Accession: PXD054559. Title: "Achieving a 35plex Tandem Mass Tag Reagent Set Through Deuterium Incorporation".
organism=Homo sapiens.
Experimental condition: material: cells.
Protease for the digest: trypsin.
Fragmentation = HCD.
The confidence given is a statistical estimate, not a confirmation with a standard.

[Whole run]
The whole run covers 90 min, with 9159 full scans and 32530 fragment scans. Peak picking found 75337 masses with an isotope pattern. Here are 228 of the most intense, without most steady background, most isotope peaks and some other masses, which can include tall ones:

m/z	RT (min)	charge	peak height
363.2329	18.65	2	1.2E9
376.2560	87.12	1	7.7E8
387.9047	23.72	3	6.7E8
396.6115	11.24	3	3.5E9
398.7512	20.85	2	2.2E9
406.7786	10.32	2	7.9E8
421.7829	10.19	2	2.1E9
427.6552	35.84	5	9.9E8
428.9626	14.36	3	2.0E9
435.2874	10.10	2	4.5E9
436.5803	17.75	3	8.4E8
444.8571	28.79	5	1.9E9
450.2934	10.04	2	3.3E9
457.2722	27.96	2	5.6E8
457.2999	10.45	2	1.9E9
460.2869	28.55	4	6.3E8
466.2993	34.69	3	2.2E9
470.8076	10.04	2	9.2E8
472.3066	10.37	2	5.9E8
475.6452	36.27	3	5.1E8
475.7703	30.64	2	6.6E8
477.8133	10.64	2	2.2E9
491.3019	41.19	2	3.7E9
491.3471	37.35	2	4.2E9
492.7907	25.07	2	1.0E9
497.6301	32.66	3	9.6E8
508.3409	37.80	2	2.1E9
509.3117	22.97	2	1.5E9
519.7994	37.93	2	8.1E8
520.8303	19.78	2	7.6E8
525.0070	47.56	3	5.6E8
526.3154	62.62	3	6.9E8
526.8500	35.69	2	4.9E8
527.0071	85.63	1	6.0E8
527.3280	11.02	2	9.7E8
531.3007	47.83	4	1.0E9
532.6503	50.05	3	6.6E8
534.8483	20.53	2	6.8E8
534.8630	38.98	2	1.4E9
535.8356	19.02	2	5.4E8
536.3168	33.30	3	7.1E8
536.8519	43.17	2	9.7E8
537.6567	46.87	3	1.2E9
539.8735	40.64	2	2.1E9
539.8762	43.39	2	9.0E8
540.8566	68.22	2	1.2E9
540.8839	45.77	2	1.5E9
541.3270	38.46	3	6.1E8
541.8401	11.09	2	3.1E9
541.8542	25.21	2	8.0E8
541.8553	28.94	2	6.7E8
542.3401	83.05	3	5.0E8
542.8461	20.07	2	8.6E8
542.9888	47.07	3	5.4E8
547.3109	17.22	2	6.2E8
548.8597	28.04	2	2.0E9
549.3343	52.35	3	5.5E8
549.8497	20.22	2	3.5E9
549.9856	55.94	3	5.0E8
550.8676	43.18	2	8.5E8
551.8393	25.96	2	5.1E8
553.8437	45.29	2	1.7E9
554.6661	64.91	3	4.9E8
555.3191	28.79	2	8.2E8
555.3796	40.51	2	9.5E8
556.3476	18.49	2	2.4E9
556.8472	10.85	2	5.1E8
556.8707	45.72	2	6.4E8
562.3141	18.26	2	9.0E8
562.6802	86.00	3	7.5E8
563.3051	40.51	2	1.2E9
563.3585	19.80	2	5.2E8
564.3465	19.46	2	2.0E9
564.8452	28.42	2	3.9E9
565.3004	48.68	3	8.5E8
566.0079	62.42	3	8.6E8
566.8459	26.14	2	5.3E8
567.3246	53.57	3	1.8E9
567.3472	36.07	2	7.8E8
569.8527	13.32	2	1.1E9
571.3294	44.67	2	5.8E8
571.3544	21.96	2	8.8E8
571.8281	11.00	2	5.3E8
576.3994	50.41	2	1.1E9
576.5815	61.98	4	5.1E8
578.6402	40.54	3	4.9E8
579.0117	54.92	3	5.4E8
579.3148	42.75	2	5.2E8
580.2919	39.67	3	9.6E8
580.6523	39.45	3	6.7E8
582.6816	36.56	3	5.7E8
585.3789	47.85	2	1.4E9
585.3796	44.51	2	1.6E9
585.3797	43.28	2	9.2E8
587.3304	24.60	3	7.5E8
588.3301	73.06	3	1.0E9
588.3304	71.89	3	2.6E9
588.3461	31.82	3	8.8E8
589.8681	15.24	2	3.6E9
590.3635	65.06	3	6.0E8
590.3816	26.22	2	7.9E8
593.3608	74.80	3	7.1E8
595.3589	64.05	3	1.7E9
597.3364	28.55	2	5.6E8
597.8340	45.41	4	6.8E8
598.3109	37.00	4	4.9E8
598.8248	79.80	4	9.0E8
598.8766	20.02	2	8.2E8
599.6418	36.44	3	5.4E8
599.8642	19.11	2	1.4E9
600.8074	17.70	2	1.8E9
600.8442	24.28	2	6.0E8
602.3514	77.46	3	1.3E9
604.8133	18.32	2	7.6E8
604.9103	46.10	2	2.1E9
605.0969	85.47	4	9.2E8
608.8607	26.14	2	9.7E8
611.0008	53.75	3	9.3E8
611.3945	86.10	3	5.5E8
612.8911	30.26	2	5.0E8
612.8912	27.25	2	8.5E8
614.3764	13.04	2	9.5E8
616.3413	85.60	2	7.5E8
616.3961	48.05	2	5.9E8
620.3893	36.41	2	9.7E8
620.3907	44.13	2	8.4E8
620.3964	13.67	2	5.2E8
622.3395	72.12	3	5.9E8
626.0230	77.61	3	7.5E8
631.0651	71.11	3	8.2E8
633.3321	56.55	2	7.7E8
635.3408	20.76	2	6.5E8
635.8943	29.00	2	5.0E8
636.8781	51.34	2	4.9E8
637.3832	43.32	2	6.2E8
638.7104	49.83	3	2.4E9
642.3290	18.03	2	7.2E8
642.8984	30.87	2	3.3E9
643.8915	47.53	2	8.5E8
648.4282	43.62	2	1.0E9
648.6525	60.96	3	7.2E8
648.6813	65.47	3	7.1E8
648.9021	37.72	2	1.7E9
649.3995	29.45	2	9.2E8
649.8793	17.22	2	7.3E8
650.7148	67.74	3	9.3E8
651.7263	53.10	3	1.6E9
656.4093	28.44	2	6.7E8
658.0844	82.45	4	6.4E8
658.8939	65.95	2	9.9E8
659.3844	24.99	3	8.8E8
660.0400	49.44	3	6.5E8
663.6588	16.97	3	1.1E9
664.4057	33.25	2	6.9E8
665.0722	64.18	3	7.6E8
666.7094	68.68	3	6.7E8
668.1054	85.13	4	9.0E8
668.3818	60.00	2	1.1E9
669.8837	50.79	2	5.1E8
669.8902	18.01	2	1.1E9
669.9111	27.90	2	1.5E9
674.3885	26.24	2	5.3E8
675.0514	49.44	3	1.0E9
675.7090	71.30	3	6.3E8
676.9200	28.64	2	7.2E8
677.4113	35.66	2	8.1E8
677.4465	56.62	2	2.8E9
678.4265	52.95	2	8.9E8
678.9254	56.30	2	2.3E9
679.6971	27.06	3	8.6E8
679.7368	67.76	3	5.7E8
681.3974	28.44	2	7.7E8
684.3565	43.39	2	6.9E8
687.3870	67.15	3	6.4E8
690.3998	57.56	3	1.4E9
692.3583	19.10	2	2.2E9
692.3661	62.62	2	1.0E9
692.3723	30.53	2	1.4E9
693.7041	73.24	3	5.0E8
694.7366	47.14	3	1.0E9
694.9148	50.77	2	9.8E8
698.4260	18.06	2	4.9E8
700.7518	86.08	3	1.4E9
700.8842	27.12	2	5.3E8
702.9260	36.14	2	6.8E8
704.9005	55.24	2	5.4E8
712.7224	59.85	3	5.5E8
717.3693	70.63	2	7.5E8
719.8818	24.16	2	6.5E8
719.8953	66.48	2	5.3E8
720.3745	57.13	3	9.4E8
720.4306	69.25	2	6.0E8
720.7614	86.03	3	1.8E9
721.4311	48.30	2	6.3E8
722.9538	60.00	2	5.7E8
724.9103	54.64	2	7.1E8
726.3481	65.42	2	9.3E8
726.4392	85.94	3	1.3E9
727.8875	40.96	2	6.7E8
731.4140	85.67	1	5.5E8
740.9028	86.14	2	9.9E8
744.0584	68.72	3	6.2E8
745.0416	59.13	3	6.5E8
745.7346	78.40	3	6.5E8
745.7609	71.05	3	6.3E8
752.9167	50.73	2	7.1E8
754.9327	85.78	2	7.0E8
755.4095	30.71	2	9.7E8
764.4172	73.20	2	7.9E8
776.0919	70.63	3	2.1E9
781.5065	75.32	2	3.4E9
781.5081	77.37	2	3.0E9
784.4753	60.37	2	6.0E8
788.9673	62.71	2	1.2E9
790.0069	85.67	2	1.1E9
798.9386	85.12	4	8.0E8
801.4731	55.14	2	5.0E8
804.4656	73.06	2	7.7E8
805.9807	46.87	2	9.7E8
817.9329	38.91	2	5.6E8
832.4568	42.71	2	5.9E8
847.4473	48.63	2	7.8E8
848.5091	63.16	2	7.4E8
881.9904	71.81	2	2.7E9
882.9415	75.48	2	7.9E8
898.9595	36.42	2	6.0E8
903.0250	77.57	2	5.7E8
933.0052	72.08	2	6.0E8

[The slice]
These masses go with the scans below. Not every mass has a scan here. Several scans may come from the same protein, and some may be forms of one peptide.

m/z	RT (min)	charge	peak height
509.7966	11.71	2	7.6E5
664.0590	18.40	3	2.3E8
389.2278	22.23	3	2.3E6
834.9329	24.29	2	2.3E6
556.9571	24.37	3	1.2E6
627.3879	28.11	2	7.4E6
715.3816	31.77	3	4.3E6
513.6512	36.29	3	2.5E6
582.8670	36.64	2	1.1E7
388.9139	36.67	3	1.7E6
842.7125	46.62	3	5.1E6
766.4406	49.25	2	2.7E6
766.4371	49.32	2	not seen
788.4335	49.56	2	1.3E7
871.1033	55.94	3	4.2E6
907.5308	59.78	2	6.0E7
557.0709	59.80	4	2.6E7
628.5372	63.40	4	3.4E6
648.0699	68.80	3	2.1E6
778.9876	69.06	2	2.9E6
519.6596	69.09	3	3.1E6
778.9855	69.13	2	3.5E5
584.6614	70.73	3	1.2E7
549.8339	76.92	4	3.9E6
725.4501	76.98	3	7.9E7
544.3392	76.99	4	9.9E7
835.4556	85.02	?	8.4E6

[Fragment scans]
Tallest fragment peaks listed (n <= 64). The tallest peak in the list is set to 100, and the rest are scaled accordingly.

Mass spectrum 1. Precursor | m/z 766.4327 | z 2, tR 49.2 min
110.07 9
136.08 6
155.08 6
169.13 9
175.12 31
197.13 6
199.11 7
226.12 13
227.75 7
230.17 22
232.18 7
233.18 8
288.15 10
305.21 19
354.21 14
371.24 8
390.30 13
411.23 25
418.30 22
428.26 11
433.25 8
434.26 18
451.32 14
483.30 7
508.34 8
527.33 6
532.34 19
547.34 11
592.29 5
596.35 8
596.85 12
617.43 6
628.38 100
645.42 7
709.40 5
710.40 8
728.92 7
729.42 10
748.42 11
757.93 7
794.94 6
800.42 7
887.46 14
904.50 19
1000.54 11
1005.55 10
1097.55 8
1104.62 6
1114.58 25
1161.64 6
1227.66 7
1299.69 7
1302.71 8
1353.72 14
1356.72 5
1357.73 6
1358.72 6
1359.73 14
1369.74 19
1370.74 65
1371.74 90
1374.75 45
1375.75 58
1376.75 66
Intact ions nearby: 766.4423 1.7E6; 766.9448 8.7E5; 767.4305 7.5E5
Best candidate: [+304.2071]-LNLSGDTVGPVR
P(correct): 0.90
Also possible: -
Labelled peaks: y1+ at 175.12 | y3+ at 371.24 | y4+ at 428.26 | y5+ at 527.33 | y6+ at 628.38 | y8+ at 800.42 | y9+ at 887.46 | y10+ at 1000.54 | y11+ at 1114.58 | b1+ at 418.30 | b2+ at 532.34 | b3+ at 645.42 | b6+ at 904.50 | b7+ at 1005.55 | b8+ at 1104.62 | b9+ at 1161.64 | y3-NH3+ at 354.21 | y4-NH3+ at 411.23 | y11-NH3+ at 1097.55 | a1+ at 390.30 | a3+ at 617.43 | parent-NH3++ at 757.93 | cleaved tag at 305.21

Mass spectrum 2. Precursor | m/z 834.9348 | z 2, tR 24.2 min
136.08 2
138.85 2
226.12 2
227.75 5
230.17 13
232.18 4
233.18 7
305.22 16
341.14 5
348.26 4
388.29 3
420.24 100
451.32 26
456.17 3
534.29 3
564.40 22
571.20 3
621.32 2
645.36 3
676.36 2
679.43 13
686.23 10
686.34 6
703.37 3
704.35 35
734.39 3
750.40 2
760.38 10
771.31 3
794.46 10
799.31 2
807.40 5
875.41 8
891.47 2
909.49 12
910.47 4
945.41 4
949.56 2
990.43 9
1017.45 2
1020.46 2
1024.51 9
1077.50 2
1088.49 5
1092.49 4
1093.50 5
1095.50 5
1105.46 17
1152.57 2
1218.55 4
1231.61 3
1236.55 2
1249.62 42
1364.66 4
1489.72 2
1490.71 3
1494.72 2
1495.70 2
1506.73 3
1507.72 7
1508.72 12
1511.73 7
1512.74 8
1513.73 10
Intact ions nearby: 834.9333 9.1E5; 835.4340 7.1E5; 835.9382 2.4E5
Best candidate: [+304.2071]-DPQDDDDLK[+304.2071]
P(correct): 0.99
Also possible: -
Labelled peaks: y1+ at 451.32 | y2+ at 564.40 | y3+ at 679.43 | y4+ at 794.46 | y5+ at 909.49 | y6+ at 1024.51 | y7+ at 1152.57 | y8+ at 1249.62 | b1+ at 420.24 | b3+ at 645.36 | b4+ at 760.38 | b5+ at 875.41 | b6+ at 990.43 | b7+ at 1105.46 | b8+ at 1218.55 | y5-H2O+ at 891.47 | y8-H2O+ at 1231.61 | int PQ at 226.12 | int PQD at 341.14 | int PQDD at 456.17 | int PQDDD at 571.20 | int PQDDDD at 686.23 | cleaved tag at 305.22

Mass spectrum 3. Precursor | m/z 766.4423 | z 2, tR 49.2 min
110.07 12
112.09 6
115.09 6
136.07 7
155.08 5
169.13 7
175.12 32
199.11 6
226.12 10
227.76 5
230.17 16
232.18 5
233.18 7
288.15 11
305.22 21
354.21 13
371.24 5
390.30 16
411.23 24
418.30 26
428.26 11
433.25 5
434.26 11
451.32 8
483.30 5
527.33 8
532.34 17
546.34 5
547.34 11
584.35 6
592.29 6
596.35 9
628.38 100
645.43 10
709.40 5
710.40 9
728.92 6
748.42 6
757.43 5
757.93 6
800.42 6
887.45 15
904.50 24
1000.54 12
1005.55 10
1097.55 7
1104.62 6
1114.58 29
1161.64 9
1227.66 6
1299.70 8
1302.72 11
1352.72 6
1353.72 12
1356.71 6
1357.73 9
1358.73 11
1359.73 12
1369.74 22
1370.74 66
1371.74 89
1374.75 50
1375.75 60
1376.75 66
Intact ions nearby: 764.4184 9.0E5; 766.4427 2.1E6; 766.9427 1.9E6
Same precursor as scan 1 and at about the same time. The peaks in common include that scan's y3+, y4+, y5+, y6+, y8+, y9+, y10+ and y11+.
Best candidate: [+304.2071]-LNLSGDTVGPVR
P(correct): 0.99
Also possible: -
Labelled peaks: y1+ at 175.12 | y3+ at 371.24 | y4+ at 428.26 | y5+ at 527.33 | y6+ at 628.38 | y8+ at 800.42 | y9+ at 887.45 | y10+ at 1000.54 | y11+ at 1114.58 | b1+ at 418.30 | b2+ at 532.34 | b3+ at 645.43 | b6+ at 904.50 | b7+ at 1005.55 | b8+ at 1104.62 | b9+ at 1161.64 | y3-NH3+ at 354.21 | y4-NH3+ at 411.23 | y11-NH3+ at 1097.55 | a1+ at 390.30 | parent-H2O++ at 757.43 | parent-NH3++ at 757.93 | Imm-R-NH3 at 112.09 | cleaved tag at 305.22

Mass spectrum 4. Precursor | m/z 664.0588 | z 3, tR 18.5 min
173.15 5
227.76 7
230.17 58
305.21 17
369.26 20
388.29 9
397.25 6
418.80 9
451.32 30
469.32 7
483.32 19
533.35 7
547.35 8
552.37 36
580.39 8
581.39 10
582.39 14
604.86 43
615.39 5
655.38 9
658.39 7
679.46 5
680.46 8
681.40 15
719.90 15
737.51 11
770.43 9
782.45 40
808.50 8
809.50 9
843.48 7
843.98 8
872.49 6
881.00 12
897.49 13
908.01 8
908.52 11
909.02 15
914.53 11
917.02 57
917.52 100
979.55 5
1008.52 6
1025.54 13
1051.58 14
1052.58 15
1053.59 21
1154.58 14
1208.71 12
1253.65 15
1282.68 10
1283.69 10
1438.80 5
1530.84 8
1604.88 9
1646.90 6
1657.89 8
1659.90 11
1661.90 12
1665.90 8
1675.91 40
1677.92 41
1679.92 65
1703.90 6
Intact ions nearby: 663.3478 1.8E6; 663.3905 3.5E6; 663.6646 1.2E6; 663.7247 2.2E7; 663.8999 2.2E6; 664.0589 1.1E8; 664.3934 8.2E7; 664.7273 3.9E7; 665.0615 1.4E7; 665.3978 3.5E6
Best candidate: [+304.2071]-K[+304.2071]VEQDTETK[+304.2071]
P(correct): 0.99
Also possible: -
Labelled peaks: y1+ at 451.32 | y2+ at 552.37 | y3+ at 681.40 | y4+ at 782.45 | y5+ at 897.49 | y6+ at 1025.54 | y7+ at 1154.58 | y8+ at 1253.65 | b1+ at 737.51 | b1++ at 369.26 | b2++ at 418.80 | b3++ at 483.32 | b4++ at 547.35 | b5+ at 1208.71 | b5++ at 604.86 | b6++ at 655.38 | b7+ at 1438.80 | b7++ at 719.90 | b8++ at 770.43 | y6-NH3+ at 1008.52 | parent-NH3+++ at 658.39 | cleaved tag at 305.21

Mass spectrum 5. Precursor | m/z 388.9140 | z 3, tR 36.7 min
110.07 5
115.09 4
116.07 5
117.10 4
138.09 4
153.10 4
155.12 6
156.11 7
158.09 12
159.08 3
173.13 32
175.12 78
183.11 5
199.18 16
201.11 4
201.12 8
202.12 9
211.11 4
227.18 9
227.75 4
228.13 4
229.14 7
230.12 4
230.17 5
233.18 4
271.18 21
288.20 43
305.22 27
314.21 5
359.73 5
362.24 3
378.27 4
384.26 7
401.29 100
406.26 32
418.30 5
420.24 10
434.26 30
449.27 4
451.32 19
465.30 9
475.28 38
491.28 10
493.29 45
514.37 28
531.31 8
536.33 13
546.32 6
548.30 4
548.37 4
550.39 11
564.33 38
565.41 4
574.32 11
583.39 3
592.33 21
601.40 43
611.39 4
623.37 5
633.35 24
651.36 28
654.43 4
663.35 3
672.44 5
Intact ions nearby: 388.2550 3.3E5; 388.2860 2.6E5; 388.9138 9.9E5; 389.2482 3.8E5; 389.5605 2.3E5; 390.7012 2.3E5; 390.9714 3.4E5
Best candidate: [+304.2071]-TSASIILR
P(correct): 0.99
Also possible: -
Labelled peaks: y1+ at 175.12 | y2+ at 288.20 | y3+ at 401.29 | y4+ at 514.37 | y5+ at 601.40 | y6+ at 672.44 | b1+ at 406.26 | b2+ at 493.29 | b3+ at 564.33 | b4+ at 651.36 | y1-NH3+ at 158.09 | y2-NH3+ at 271.18 | y3-NH3+ at 384.26 | y5-H2O+ at 583.39 | y6-H2O+ at 654.43 | b2-H2O+ at 475.28 | b3-H2O+ at 546.32 | b4-H2O+ at 633.35 | a1+ at 378.27 | a2+ at 465.30 | a3+ at 536.33 | a4+ at 623.37 | int SA at 159.08 | int SI-CO at 173.13 | int SI-H2O at 183.11 | int II-CO at 199.18 | int SI at 201.12 | int II at 227.18 | int SII at 314.21 | cleaved tag at 305.22

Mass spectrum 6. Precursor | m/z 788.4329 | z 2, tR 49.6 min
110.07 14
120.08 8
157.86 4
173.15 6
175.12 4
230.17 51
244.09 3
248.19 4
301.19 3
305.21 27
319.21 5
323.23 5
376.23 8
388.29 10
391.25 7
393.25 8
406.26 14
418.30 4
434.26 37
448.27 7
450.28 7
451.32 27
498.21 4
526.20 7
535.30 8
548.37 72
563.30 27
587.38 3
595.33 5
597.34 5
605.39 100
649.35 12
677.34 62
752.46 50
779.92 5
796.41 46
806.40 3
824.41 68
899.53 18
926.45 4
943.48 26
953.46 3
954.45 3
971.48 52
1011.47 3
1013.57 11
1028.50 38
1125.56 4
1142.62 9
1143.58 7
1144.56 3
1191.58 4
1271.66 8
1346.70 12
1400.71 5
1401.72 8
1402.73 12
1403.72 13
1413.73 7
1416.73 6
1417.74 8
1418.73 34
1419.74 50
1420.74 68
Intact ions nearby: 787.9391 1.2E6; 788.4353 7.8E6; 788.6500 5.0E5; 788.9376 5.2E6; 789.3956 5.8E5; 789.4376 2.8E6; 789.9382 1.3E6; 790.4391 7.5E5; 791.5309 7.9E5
Best candidate: [+304.2071]-EENFFGPK[+304.2071]
P(correct): 0.99
Also possible: -
Labelled peaks: y1+ at 451.32 | y2+ at 548.37 | y3+ at 605.39 | y4+ at 752.46 | y5+ at 899.53 | y6+ at 1013.57 | y7+ at 1142.62 | b1+ at 434.26 | b2+ at 563.30 | b3+ at 677.34 | b4+ at 824.41 | b5+ at 971.48 | b6+ at 1028.50 | y3-H2O+ at 587.38 | b4-H2O+ at 806.40 | b5-H2O+ at 953.46 | b5-NH3+ at 954.45 | b6-NH3+ at 1011.47 | a1+ at 406.26 | a2+ at 535.30 | a3+ at 649.35 | a4+ at 796.41 | a5+ at 943.48 | parent-NH3++ at 779.92 | int EN at 244.09 | Imm-F at 120.08 | cleaved tag at 305.21

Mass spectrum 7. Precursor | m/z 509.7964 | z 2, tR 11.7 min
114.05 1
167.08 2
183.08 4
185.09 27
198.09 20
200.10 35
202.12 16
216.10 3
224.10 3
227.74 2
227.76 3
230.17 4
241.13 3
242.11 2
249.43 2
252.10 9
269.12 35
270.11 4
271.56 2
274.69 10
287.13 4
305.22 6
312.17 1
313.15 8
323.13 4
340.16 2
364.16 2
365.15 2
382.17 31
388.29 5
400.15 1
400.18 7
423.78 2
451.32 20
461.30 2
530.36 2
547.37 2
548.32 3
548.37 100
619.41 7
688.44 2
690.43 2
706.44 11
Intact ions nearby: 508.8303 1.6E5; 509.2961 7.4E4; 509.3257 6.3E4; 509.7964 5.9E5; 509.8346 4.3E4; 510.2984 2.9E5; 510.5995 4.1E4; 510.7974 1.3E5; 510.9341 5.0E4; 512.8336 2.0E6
Best candidate: [+42.0106]-AAQSAPK[+304.2071]
P(correct): 0.99
Also possible: -
Labelled peaks: y1+ at 451.32 | y2+ at 548.37 | y3+ at 619.41 | y4+ at 706.44 | b1+ at 114.05 | b2+ at 185.09 | b3+ at 313.15 | b4+ at 400.18 | y2-H2O+ at 530.36 | y4-H2O+ at 688.44 | b2-H2O+ at 167.08 | b4-H2O+ at 382.17 | int QS-H2O at 198.09 | int AQ at 200.10 | int QS at 216.10 | int AQS-H2O at 269.12 | int AQS at 287.13 | cleaved tag at 305.22

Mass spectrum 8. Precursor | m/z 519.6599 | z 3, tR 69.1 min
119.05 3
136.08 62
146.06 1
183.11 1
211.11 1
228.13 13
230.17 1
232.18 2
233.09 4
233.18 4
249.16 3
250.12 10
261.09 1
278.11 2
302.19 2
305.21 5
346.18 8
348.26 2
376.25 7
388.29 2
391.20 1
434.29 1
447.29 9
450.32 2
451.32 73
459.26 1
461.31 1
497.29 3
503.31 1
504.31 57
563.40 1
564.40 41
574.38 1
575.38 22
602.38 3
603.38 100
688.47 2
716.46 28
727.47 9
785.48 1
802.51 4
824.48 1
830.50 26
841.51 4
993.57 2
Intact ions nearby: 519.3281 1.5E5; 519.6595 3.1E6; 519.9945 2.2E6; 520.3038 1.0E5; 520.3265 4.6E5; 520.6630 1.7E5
Best candidate: [+304.2071]-AAGVLNYLK[+304.2071]
P(correct): 0.99
Also possible: -
Labelled peaks: y1+ at 451.32 | y2+ at 564.40 | y3+ at 727.47 | y4+ at 841.51 | b1+ at 376.25 | b2+ at 447.29 | b3+ at 504.31 | b4+ at 603.38 | b5+ at 716.46 | b6+ at 830.50 | b7+ at 993.57 | y1-NH3+ at 434.29 | y4-NH3+ at 824.48 | a1+ at 348.26 | a4+ at 575.38 | a5+ at 688.47 | a6+ at 802.51 | int LN at 228.13 | int NY-CO at 250.12 | int NY at 278.11 | int LNY at 391.20 | Imm-Y at 136.08 | cleaved tag at 305.21

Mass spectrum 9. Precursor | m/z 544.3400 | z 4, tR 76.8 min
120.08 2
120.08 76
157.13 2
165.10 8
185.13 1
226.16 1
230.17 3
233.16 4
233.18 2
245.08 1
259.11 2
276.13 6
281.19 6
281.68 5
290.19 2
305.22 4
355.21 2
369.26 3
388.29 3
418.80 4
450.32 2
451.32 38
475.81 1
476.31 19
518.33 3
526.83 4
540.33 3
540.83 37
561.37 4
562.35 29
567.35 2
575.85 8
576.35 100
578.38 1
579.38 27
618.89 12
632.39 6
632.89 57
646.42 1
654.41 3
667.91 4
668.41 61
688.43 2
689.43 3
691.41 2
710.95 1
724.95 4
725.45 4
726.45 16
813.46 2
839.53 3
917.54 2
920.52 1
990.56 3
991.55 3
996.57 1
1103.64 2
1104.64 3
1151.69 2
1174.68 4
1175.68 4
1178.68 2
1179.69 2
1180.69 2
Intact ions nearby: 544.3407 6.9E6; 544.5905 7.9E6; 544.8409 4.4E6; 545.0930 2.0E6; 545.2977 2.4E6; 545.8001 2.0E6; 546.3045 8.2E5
Best candidate: [+304.2071]-K[+304.2071]VDEAIALFQK[+304.2071]
P(correct): 0.99
Also possible: -
Labelled peaks: y1+ at 451.32 | y1++ at 226.16 | y2+ at 579.38 | y2++ at 290.19 | y3+ at 726.45 | y4+ at 839.53 | b1++ at 369.26 | b2++ at 418.80 | b3++ at 476.31 | b4++ at 540.83 | b5+ at 1151.69 | b5++ at 576.35 | b6++ at 632.89 | b7++ at 668.41 | b8++ at 724.95 | y2-H2O+ at 561.37 | y2-NH3+ at 562.35 | y2-NH3++ at 281.68 | y3-NH3++ at 355.21 | b5-H2O++ at 567.35 | parent+++ at 725.45 | int AI-CO at 157.13 | int AI at 185.13 | int DE at 245.08 | int FQ at 276.13 | Imm-F at 120.08 | cleaved tag at 305.22

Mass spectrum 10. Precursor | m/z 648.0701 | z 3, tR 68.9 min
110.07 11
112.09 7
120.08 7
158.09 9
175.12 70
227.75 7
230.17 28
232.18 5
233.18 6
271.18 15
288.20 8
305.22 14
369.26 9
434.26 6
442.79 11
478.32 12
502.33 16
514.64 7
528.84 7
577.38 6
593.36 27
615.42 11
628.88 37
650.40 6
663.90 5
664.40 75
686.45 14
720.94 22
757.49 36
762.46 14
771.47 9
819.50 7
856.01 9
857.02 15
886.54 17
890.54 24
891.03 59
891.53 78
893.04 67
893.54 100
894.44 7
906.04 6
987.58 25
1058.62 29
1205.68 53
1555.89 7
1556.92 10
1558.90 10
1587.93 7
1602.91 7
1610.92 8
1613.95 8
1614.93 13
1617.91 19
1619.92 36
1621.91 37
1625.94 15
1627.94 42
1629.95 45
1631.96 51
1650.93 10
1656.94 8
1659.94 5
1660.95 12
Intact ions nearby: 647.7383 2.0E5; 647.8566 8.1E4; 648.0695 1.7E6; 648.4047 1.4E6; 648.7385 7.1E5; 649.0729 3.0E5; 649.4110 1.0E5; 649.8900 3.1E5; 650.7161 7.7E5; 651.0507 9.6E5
Best candidate: [+304.2071]-K[+304.2071]FATEAAITILR
P(correct): 0.99
Also possible: -
Labelled peaks: y1+ at 175.12 | y2+ at 288.20 | y4+ at 502.33 | y5+ at 615.42 | y6+ at 686.45 | y7+ at 757.49 | y8+ at 886.54 | y9+ at 987.58 | y10+ at 1058.62 | y11+ at 1205.68 | b1++ at 369.26 | b2++ at 442.79 | b3++ at 478.32 | b4++ at 528.84 | b5++ at 593.36 | b6++ at 628.88 | b7++ at 664.40 | b8++ at 720.94 | b9++ at 771.47 | y1-NH3+ at 158.09 | y2-NH3+ at 271.18 | b9-H2O++ at 762.46 | b10-NH3++ at 819.50 | Imm-R-NH3 at 112.09 | Imm-F at 120.08 | cleaved tag at 305.22

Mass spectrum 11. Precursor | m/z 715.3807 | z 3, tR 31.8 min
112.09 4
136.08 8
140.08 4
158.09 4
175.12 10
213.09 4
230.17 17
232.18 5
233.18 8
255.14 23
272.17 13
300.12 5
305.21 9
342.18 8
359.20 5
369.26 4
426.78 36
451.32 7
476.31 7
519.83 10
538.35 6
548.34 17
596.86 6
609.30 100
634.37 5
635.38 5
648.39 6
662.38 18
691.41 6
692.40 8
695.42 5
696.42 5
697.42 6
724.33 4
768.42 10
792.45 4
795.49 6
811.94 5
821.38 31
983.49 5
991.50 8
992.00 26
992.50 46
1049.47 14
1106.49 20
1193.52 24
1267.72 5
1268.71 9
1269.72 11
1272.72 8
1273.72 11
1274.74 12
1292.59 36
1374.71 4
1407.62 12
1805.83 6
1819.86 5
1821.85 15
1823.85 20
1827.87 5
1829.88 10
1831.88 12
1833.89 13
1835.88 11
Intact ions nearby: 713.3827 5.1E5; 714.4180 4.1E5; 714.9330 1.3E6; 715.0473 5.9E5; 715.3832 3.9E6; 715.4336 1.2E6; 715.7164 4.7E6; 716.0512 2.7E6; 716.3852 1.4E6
Best candidate: [+304.2071]-K[+304.2071]DVSGPMPDSYSPR
P(correct): 0.99
Also possible: -
Labelled peaks: y1+ at 175.12 | y2+ at 272.17 | y3+ at 359.20 | y5+ at 609.30 | y6+ at 724.33 | y7+ at 821.38 | y9+ at 1049.47 | y10+ at 1106.49 | y11+ at 1193.52 | y12+ at 1292.59 | y13+ at 1407.62 | b1++ at 369.26 | b2++ at 426.78 | b3++ at 476.31 | b4++ at 519.83 | b5++ at 548.34 | b6++ at 596.86 | b7++ at 662.38 | b9++ at 768.42 | b10++ at 811.94 | y1-NH3+ at 158.09 | y2-NH3+ at 255.14 | y3-NH3+ at 342.18 | int PD at 213.09 | int PDS at 300.12 | Imm-R-NH3 at 112.09 | Imm-Y at 136.08 | cleaved tag at 305.21

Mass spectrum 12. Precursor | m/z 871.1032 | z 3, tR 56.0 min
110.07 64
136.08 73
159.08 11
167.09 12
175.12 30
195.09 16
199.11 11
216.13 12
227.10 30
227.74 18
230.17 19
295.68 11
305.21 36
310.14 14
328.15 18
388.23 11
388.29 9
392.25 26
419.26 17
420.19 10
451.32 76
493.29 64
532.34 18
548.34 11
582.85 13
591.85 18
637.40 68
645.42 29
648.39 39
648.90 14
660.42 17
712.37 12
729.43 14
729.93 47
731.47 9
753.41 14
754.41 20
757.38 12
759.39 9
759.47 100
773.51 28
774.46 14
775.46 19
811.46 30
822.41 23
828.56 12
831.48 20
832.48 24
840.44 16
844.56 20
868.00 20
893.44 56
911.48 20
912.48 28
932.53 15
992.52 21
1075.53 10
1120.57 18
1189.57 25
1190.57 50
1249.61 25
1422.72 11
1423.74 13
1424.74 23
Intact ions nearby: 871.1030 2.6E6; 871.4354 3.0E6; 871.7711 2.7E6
Best candidate: [+304.2071]-STPYSAYDPETYTGHWK[+304.2071]
P(correct): 0.99
Also possible: -
Labelled peaks: y1+ at 451.32 | y2+ at 637.40 | y3+ at 774.46 | y4+ at 831.48 | y5+ at 932.53 | b1+ at 392.25 | b2+ at 493.29 | b4+ at 753.41 | b5+ at 840.44 | b6+ at 911.48 | b8+ at 1189.57 | int PET-H2O at 310.14 | int PET at 328.15 | Imm-H at 110.07 | Imm-Y at 136.08 | cleaved tag at 305.21

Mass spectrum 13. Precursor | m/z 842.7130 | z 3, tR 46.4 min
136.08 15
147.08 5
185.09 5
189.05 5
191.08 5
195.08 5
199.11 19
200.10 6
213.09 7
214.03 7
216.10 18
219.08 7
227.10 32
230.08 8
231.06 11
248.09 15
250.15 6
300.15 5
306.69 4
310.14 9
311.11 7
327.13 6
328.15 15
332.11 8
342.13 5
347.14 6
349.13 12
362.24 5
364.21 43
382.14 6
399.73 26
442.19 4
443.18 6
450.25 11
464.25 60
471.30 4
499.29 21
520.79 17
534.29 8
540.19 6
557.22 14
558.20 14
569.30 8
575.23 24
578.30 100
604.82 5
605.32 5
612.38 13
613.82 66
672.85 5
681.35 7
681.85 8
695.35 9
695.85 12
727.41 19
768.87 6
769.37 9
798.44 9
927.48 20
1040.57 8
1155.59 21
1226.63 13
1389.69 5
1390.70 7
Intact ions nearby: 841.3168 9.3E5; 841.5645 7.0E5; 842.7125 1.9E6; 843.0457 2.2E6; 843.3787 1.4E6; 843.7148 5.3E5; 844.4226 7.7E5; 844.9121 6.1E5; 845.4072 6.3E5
Best candidate: [+304.2071]-GHLDAELDAYM[+15.9949]AQTDPETND
P(correct): 0.99
Also possible: -
Labelled peaks: y2+ at 248.09 | y3+ at 349.13 | y5+ at 575.23 | b1+ at 362.24 | b2+ at 499.29 | b2++ at 250.15 | b3+ at 612.38 | b3++ at 306.69 | b4+ at 727.41 | b4++ at 364.21 | b5+ at 798.44 | b5++ at 399.73 | b6+ at 927.48 | b6++ at 464.25 | b7+ at 1040.57 | b7++ at 520.79 | b8+ at 1155.59 | b8++ at 578.30 | b9+ at 1226.63 | b9++ at 613.82 | b10+ at 1389.69 | b10++ at 695.35 | b11++ at 768.87 | y2-NH3+ at 231.06 | y3-NH3+ at 332.11 | y5-H2O+ at 557.22 | y5-NH3+ at 558.20 | b8-H2O++ at 569.30 | b9-H2O++ at 604.82 | a2+ at 471.30 | int DP-CO at 185.09 | int M[+15.9949]A-CO at 191.08 | int PE-CO at 199.11 | int AQ at 200.10 | int DP at 213.09 | int TN at 216.10 | int M[+15.9949]A at 219.08 | int PE at 227.10 | int LDA at 300.15 | int PET-H2O at 310.14 | int YM[+15.9949] at 311.11 | int PET at 328.15 | int DPE at 342.13 | int M[+15.9949]AQ at 347.14 | int AYM[+15.9949] at 382.14 | int QTDP at 442.19 | int TDPE at 443.18 | Imm-Y at 136.08 | b9-H2O++ M+1 at 605.32 | b10++ M+1 at 695.85 | b11++ M+1 at 769.37 | b10+ M+1 at 1390.70

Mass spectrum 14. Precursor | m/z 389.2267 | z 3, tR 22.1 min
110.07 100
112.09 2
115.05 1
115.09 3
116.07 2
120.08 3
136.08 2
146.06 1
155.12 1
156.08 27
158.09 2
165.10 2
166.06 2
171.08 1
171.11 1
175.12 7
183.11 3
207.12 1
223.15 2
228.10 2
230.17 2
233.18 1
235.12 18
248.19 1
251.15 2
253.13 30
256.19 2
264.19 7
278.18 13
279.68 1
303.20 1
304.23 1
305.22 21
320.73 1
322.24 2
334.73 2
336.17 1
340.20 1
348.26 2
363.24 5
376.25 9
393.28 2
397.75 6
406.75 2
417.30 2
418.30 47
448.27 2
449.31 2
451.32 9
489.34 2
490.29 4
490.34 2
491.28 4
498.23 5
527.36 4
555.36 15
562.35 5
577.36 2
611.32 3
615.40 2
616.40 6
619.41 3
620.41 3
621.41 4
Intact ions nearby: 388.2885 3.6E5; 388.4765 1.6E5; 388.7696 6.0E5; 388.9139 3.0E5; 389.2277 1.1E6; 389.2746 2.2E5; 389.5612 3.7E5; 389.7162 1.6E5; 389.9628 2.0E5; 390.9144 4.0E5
Best candidate: [+304.2071]-LHLGSTPH
P(correct): 0.99
Also possible: -
Labelled peaks: y1+ at 156.08 | y2+ at 253.13 | y5+ at 498.23 | y6+ at 611.32 | b1+ at 418.30 | b2+ at 555.36 | b2++ at 278.18 | b3++ at 334.73 | b4++ at 363.24 | b5++ at 406.75 | y2-H2O+ at 235.12 | y3-H2O+ at 336.17 | b5-H2O++ at 397.75 | b6-H2O++ at 448.27 | a2+ at 527.36 | int LG at 171.11 | int HL-CO at 223.15 | int HL at 251.15 | Imm-H at 110.07 | cleaved tag at 305.22

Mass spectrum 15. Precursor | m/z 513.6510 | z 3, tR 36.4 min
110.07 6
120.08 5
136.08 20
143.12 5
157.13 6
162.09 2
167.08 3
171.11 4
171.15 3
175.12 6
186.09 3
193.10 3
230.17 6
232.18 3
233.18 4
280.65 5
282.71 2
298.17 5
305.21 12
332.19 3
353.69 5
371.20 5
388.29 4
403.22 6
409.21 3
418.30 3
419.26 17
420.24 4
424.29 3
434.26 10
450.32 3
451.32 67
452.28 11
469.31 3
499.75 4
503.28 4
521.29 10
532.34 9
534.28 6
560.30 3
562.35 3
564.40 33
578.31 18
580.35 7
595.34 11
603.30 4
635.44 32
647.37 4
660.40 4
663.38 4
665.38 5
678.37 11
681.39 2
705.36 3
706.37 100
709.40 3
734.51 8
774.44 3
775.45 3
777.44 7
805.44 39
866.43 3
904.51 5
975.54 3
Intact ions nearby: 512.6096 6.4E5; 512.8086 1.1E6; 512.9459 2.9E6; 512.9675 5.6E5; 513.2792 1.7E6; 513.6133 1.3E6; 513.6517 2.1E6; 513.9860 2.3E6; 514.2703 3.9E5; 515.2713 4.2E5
Best candidate: [+304.2071]-ESGQVVAIK[+304.2071]
P(correct): 0.99
Also possible: -
Labelled peaks: y1+ at 451.32 | y2+ at 564.40 | y2++ at 282.71 | y3+ at 635.44 | y4+ at 734.51 | b1+ at 434.26 | b2+ at 521.29 | b3+ at 578.31 | b4+ at 706.37 | b5+ at 805.44 | b6+ at 904.51 | b7+ at 975.54 | b2-H2O+ at 503.28 | b3-H2O+ at 560.30 | a4+ at 678.37 | a5+ at 777.44 | int VA-CO at 143.12 | int VA at 171.11 | int GQ at 186.09 | cleaved tag at 305.21

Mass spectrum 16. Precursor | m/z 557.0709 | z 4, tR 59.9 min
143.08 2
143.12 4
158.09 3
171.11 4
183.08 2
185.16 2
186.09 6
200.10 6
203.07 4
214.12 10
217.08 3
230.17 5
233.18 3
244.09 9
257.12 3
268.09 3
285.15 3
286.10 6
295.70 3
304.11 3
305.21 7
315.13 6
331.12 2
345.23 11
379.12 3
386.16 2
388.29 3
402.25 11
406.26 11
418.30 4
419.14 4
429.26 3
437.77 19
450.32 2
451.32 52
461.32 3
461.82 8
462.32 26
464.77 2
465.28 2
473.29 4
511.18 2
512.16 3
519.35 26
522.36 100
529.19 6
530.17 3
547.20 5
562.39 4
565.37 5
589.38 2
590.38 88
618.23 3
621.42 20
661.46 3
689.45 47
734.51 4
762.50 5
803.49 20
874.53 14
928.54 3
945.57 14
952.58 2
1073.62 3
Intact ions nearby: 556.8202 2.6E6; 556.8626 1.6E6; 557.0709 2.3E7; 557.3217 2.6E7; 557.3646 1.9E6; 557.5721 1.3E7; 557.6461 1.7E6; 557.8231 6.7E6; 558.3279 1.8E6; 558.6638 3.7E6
Best candidate: [+304.2071]-TLAVNAAQDSTDLVAK[+304.2071]
P(correct): 0.99
Also possible: -
Labelled peaks: y1+ at 451.32 | y2+ at 522.36 | y3+ at 621.42 | y4+ at 734.51 | b1+ at 406.26 | b2+ at 519.35 | b3+ at 590.38 | b4+ at 689.45 | b5+ at 803.49 | b6+ at 874.53 | b7+ at 945.57 | b8+ at 1073.62 | b7-NH3+ at 928.54 | a3+ at 562.39 | a4+ at 661.46 | int AA at 143.08 | int AV-CO at 143.12 | int NA-CO at 158.09 | int AV at 171.11 | int NA at 186.09 | int AQ at 200.10 | int DS at 203.07 | int VN at 214.12 | int TD at 217.08 | int QD at 244.09 | int NAA at 257.12 | int AVN at 285.15 | int DST-H2O at 286.10 | int DST at 304.11 | int AQD at 315.13 | int QDS at 331.12 | int AAQD at 386.16 | int DSTD at 419.14 | cleaved tag at 305.21

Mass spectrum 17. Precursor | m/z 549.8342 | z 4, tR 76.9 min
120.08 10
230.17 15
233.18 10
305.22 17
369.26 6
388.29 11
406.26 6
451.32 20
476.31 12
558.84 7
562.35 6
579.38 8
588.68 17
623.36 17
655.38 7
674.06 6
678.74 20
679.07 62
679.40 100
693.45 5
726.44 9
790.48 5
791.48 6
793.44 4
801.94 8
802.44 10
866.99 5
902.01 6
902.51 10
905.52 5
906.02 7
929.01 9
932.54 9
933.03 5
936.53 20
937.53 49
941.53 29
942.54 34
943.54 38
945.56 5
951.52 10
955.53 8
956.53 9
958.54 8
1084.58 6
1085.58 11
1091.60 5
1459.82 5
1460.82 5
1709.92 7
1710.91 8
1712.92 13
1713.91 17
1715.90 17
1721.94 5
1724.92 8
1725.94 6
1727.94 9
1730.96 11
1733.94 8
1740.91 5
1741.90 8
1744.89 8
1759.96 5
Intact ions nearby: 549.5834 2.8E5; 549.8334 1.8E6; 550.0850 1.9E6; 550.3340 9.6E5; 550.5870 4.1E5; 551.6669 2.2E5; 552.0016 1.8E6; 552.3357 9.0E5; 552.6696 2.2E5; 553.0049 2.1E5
Best candidate: no reliable match

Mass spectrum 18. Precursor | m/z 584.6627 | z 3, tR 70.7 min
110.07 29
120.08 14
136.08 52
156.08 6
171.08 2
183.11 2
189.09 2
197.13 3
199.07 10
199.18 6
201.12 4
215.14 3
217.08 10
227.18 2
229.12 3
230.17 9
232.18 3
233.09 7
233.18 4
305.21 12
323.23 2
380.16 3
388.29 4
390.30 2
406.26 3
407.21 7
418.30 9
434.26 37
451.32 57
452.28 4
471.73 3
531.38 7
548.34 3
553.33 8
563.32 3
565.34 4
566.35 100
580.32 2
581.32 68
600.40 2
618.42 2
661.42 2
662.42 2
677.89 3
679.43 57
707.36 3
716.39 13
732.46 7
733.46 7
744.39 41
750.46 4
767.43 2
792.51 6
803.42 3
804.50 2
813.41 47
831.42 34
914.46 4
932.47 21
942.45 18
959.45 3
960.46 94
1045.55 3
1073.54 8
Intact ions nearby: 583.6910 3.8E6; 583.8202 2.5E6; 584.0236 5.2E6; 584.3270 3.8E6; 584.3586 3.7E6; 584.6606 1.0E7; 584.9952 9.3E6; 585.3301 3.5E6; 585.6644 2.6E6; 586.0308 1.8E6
Best candidate: [+304.2071]-EFYSEILDK[+304.2071]
P(correct): 0.99
Also possible: -
Labelled peaks: y1+ at 451.32 | y2+ at 566.35 | y3+ at 679.43 | y4+ at 792.51 | b1+ at 434.26 | b2+ at 581.32 | b3+ at 744.39 | b4+ at 831.42 | b5+ at 960.46 | b6+ at 1073.54 | y2-H2O+ at 548.34 | y3-H2O+ at 661.42 | b2-H2O+ at 563.32 | b4-H2O+ at 813.41 | b5-H2O+ at 942.45 | a1+ at 406.26 | a2+ at 553.33 | a3+ at 716.39 | a5+ at 932.47 | a6+ at 1045.55 | int SE-CO at 189.09 | int SE-H2O at 199.07 | int IL-CO at 199.18 | int LD-CO at 201.12 | int SE at 217.08 | int IL at 227.18 | int LD at 229.12 | Imm-F at 120.08 | Imm-Y at 136.08 | cleaved tag at 305.21

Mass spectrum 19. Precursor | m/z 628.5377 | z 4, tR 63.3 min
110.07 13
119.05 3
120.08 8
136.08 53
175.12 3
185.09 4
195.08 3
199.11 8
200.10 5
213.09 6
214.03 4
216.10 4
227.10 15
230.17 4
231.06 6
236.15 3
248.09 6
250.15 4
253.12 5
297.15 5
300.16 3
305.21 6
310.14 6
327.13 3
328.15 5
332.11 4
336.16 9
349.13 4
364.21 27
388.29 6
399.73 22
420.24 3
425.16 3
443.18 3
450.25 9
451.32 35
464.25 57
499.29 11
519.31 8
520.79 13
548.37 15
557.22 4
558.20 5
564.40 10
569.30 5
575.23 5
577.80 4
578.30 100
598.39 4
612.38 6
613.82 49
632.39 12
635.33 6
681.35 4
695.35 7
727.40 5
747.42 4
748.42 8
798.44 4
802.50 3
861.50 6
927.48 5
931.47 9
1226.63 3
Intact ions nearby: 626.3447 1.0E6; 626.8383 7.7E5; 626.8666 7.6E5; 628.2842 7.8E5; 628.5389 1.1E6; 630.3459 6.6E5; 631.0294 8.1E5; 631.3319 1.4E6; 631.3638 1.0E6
Best candidate: [+304.2071]-GHLDAELDAYMAQTDPETND at M+1
P(correct): 0.98
Also possible: -
Labelled peaks: y2+ at 248.09 | y3+ at 349.13 | y5+ at 575.23 | b2+ at 499.29 | b2++ at 250.15 | b3+ at 612.38 | b4+ at 727.40 | b4++ at 364.21 | b5+ at 798.44 | b5++ at 399.73 | b6+ at 927.48 | b6++ at 464.25 | b7++ at 520.79 | b8++ at 578.30 | b9+ at 1226.63 | b9++ at 613.82 | b10++ at 695.35 | y2-NH3+ at 231.06 | y3-NH3+ at 332.11 | y5-H2O+ at 557.22 | y5-NH3+ at 558.20 | b8-H2O++ at 569.30 | int DP-CO at 185.09 | int PE-CO at 199.11 | int AQ at 200.10 | int DP at 213.09 | int TN at 216.10 | int PE at 227.10 | int LDA at 300.16 | int PET-H2O at 310.14 | int PET at 328.15 | int TDPE at 443.18 | Imm-H at 110.07 | Imm-Y at 136.08 | cleaved tag at 305.21

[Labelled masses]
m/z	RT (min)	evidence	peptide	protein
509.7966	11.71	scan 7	[+42.0106]-AAQSAPK[+304.2071]	CHTOP
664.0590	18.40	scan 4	[+304.2071]-K[+304.2071]VEQDTETK[+304.2071]	IGF2BP1
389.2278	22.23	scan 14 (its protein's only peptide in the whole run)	[+304.2071]-LHLGSTPH	VPS4A (rests on one peptide)
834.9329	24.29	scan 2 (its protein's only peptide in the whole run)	[+304.2071]-DPQDDDDLK[+304.2071]	TADA1 (rests on one peptide)
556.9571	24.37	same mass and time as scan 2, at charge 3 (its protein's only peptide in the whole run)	[+304.2071]-DPQDDDDLK[+304.2071]	TADA1 (rests on one peptide)
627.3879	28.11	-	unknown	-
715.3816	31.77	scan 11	[+304.2071]-K[+304.2071]DVSGPMPDSYSPR	VARS1
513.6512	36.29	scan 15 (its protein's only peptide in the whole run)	[+304.2071]-ESGQVVAIK[+304.2071]	STK3 (rests on one peptide)
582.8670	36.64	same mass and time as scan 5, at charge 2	[+304.2071]-TSASIILR	TCP1
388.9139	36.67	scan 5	[+304.2071]-TSASIILR	TCP1
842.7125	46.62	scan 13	[+304.2071]-GHLDAELDAYM[+15.9949]AQTDPETND	CHTOP
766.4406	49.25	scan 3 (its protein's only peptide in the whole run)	[+304.2071]-LNLSGDTVGPVR	FBXL8 (rests on one peptide)
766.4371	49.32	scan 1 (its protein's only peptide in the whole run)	[+304.2071]-LNLSGDTVGPVR	FBXL8 (rests on one peptide)
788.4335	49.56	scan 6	[+304.2071]-EENFFGPK[+304.2071]	IGF2BP1
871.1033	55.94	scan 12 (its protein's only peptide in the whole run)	[+304.2071]-STPYSAYDPETYTGHWK[+304.2071]	TRMT2A (rests on one peptide)
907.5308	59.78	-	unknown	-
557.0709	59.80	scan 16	[+304.2071]-TLAVNAAQDSTDLVAK[+304.2071]	TCP1
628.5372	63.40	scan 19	[+304.2071]-GHLDAELDAYMAQTDPETND at M+1	CHTOP
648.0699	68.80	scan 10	[+304.2071]-K[+304.2071]FATEAAITILR	TCP1
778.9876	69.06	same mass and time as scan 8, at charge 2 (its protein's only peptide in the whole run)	[+304.2071]-AAGVLNYLK[+304.2071]	RHPN2P1 (or a close relative) (rests on one peptide)
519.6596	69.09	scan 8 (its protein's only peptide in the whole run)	[+304.2071]-AAGVLNYLK[+304.2071]	RHPN2P1 (or a close relative) (rests on one peptide)
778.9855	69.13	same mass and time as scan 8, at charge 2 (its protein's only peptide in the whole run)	[+304.2071]-AAGVLNYLK[+304.2071]	RHPN2P1 (or a close relative) (rests on one peptide)
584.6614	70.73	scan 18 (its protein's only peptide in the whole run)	[+304.2071]-EFYSEILDK[+304.2071]	MRPL28 (rests on one peptide)
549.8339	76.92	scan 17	unknown	-
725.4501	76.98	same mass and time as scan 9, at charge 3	[+304.2071]-K[+304.2071]VDEAIALFQK[+304.2071]	VARS1
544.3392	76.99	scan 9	[+304.2071]-K[+304.2071]VDEAIALFQK[+304.2071]	VARS1
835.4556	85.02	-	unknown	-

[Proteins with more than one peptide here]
- Scans 4 and 6: 2 peptides of Insulin-like growth factor 2 mRNA-binding protein 1 (IGF2BP1, Q9NZI8). These scans cover residues 301-309 and 476-483 of its 577 residues.
- Scans 5, 10 and 16: 3 peptides of T-complex protein 1 subunit alpha (TCP1, P17987). These scans cover residues 371-378, 451-466 and 515-526 of its 556 residues.
- Scans 7, 13 and 19: 2 peptides of Chromatin target of PRMT1 protein (CHTOP, Q9Y3Y2). These scans cover residues 2-8 and 229-248 of its 248 residues.
- Scans 9 and 11: 2 peptides of Valine--tRNA ligase (VARS1, P26640). These scans cover residues 290-303 and 1252-1262 of its 1264 residues.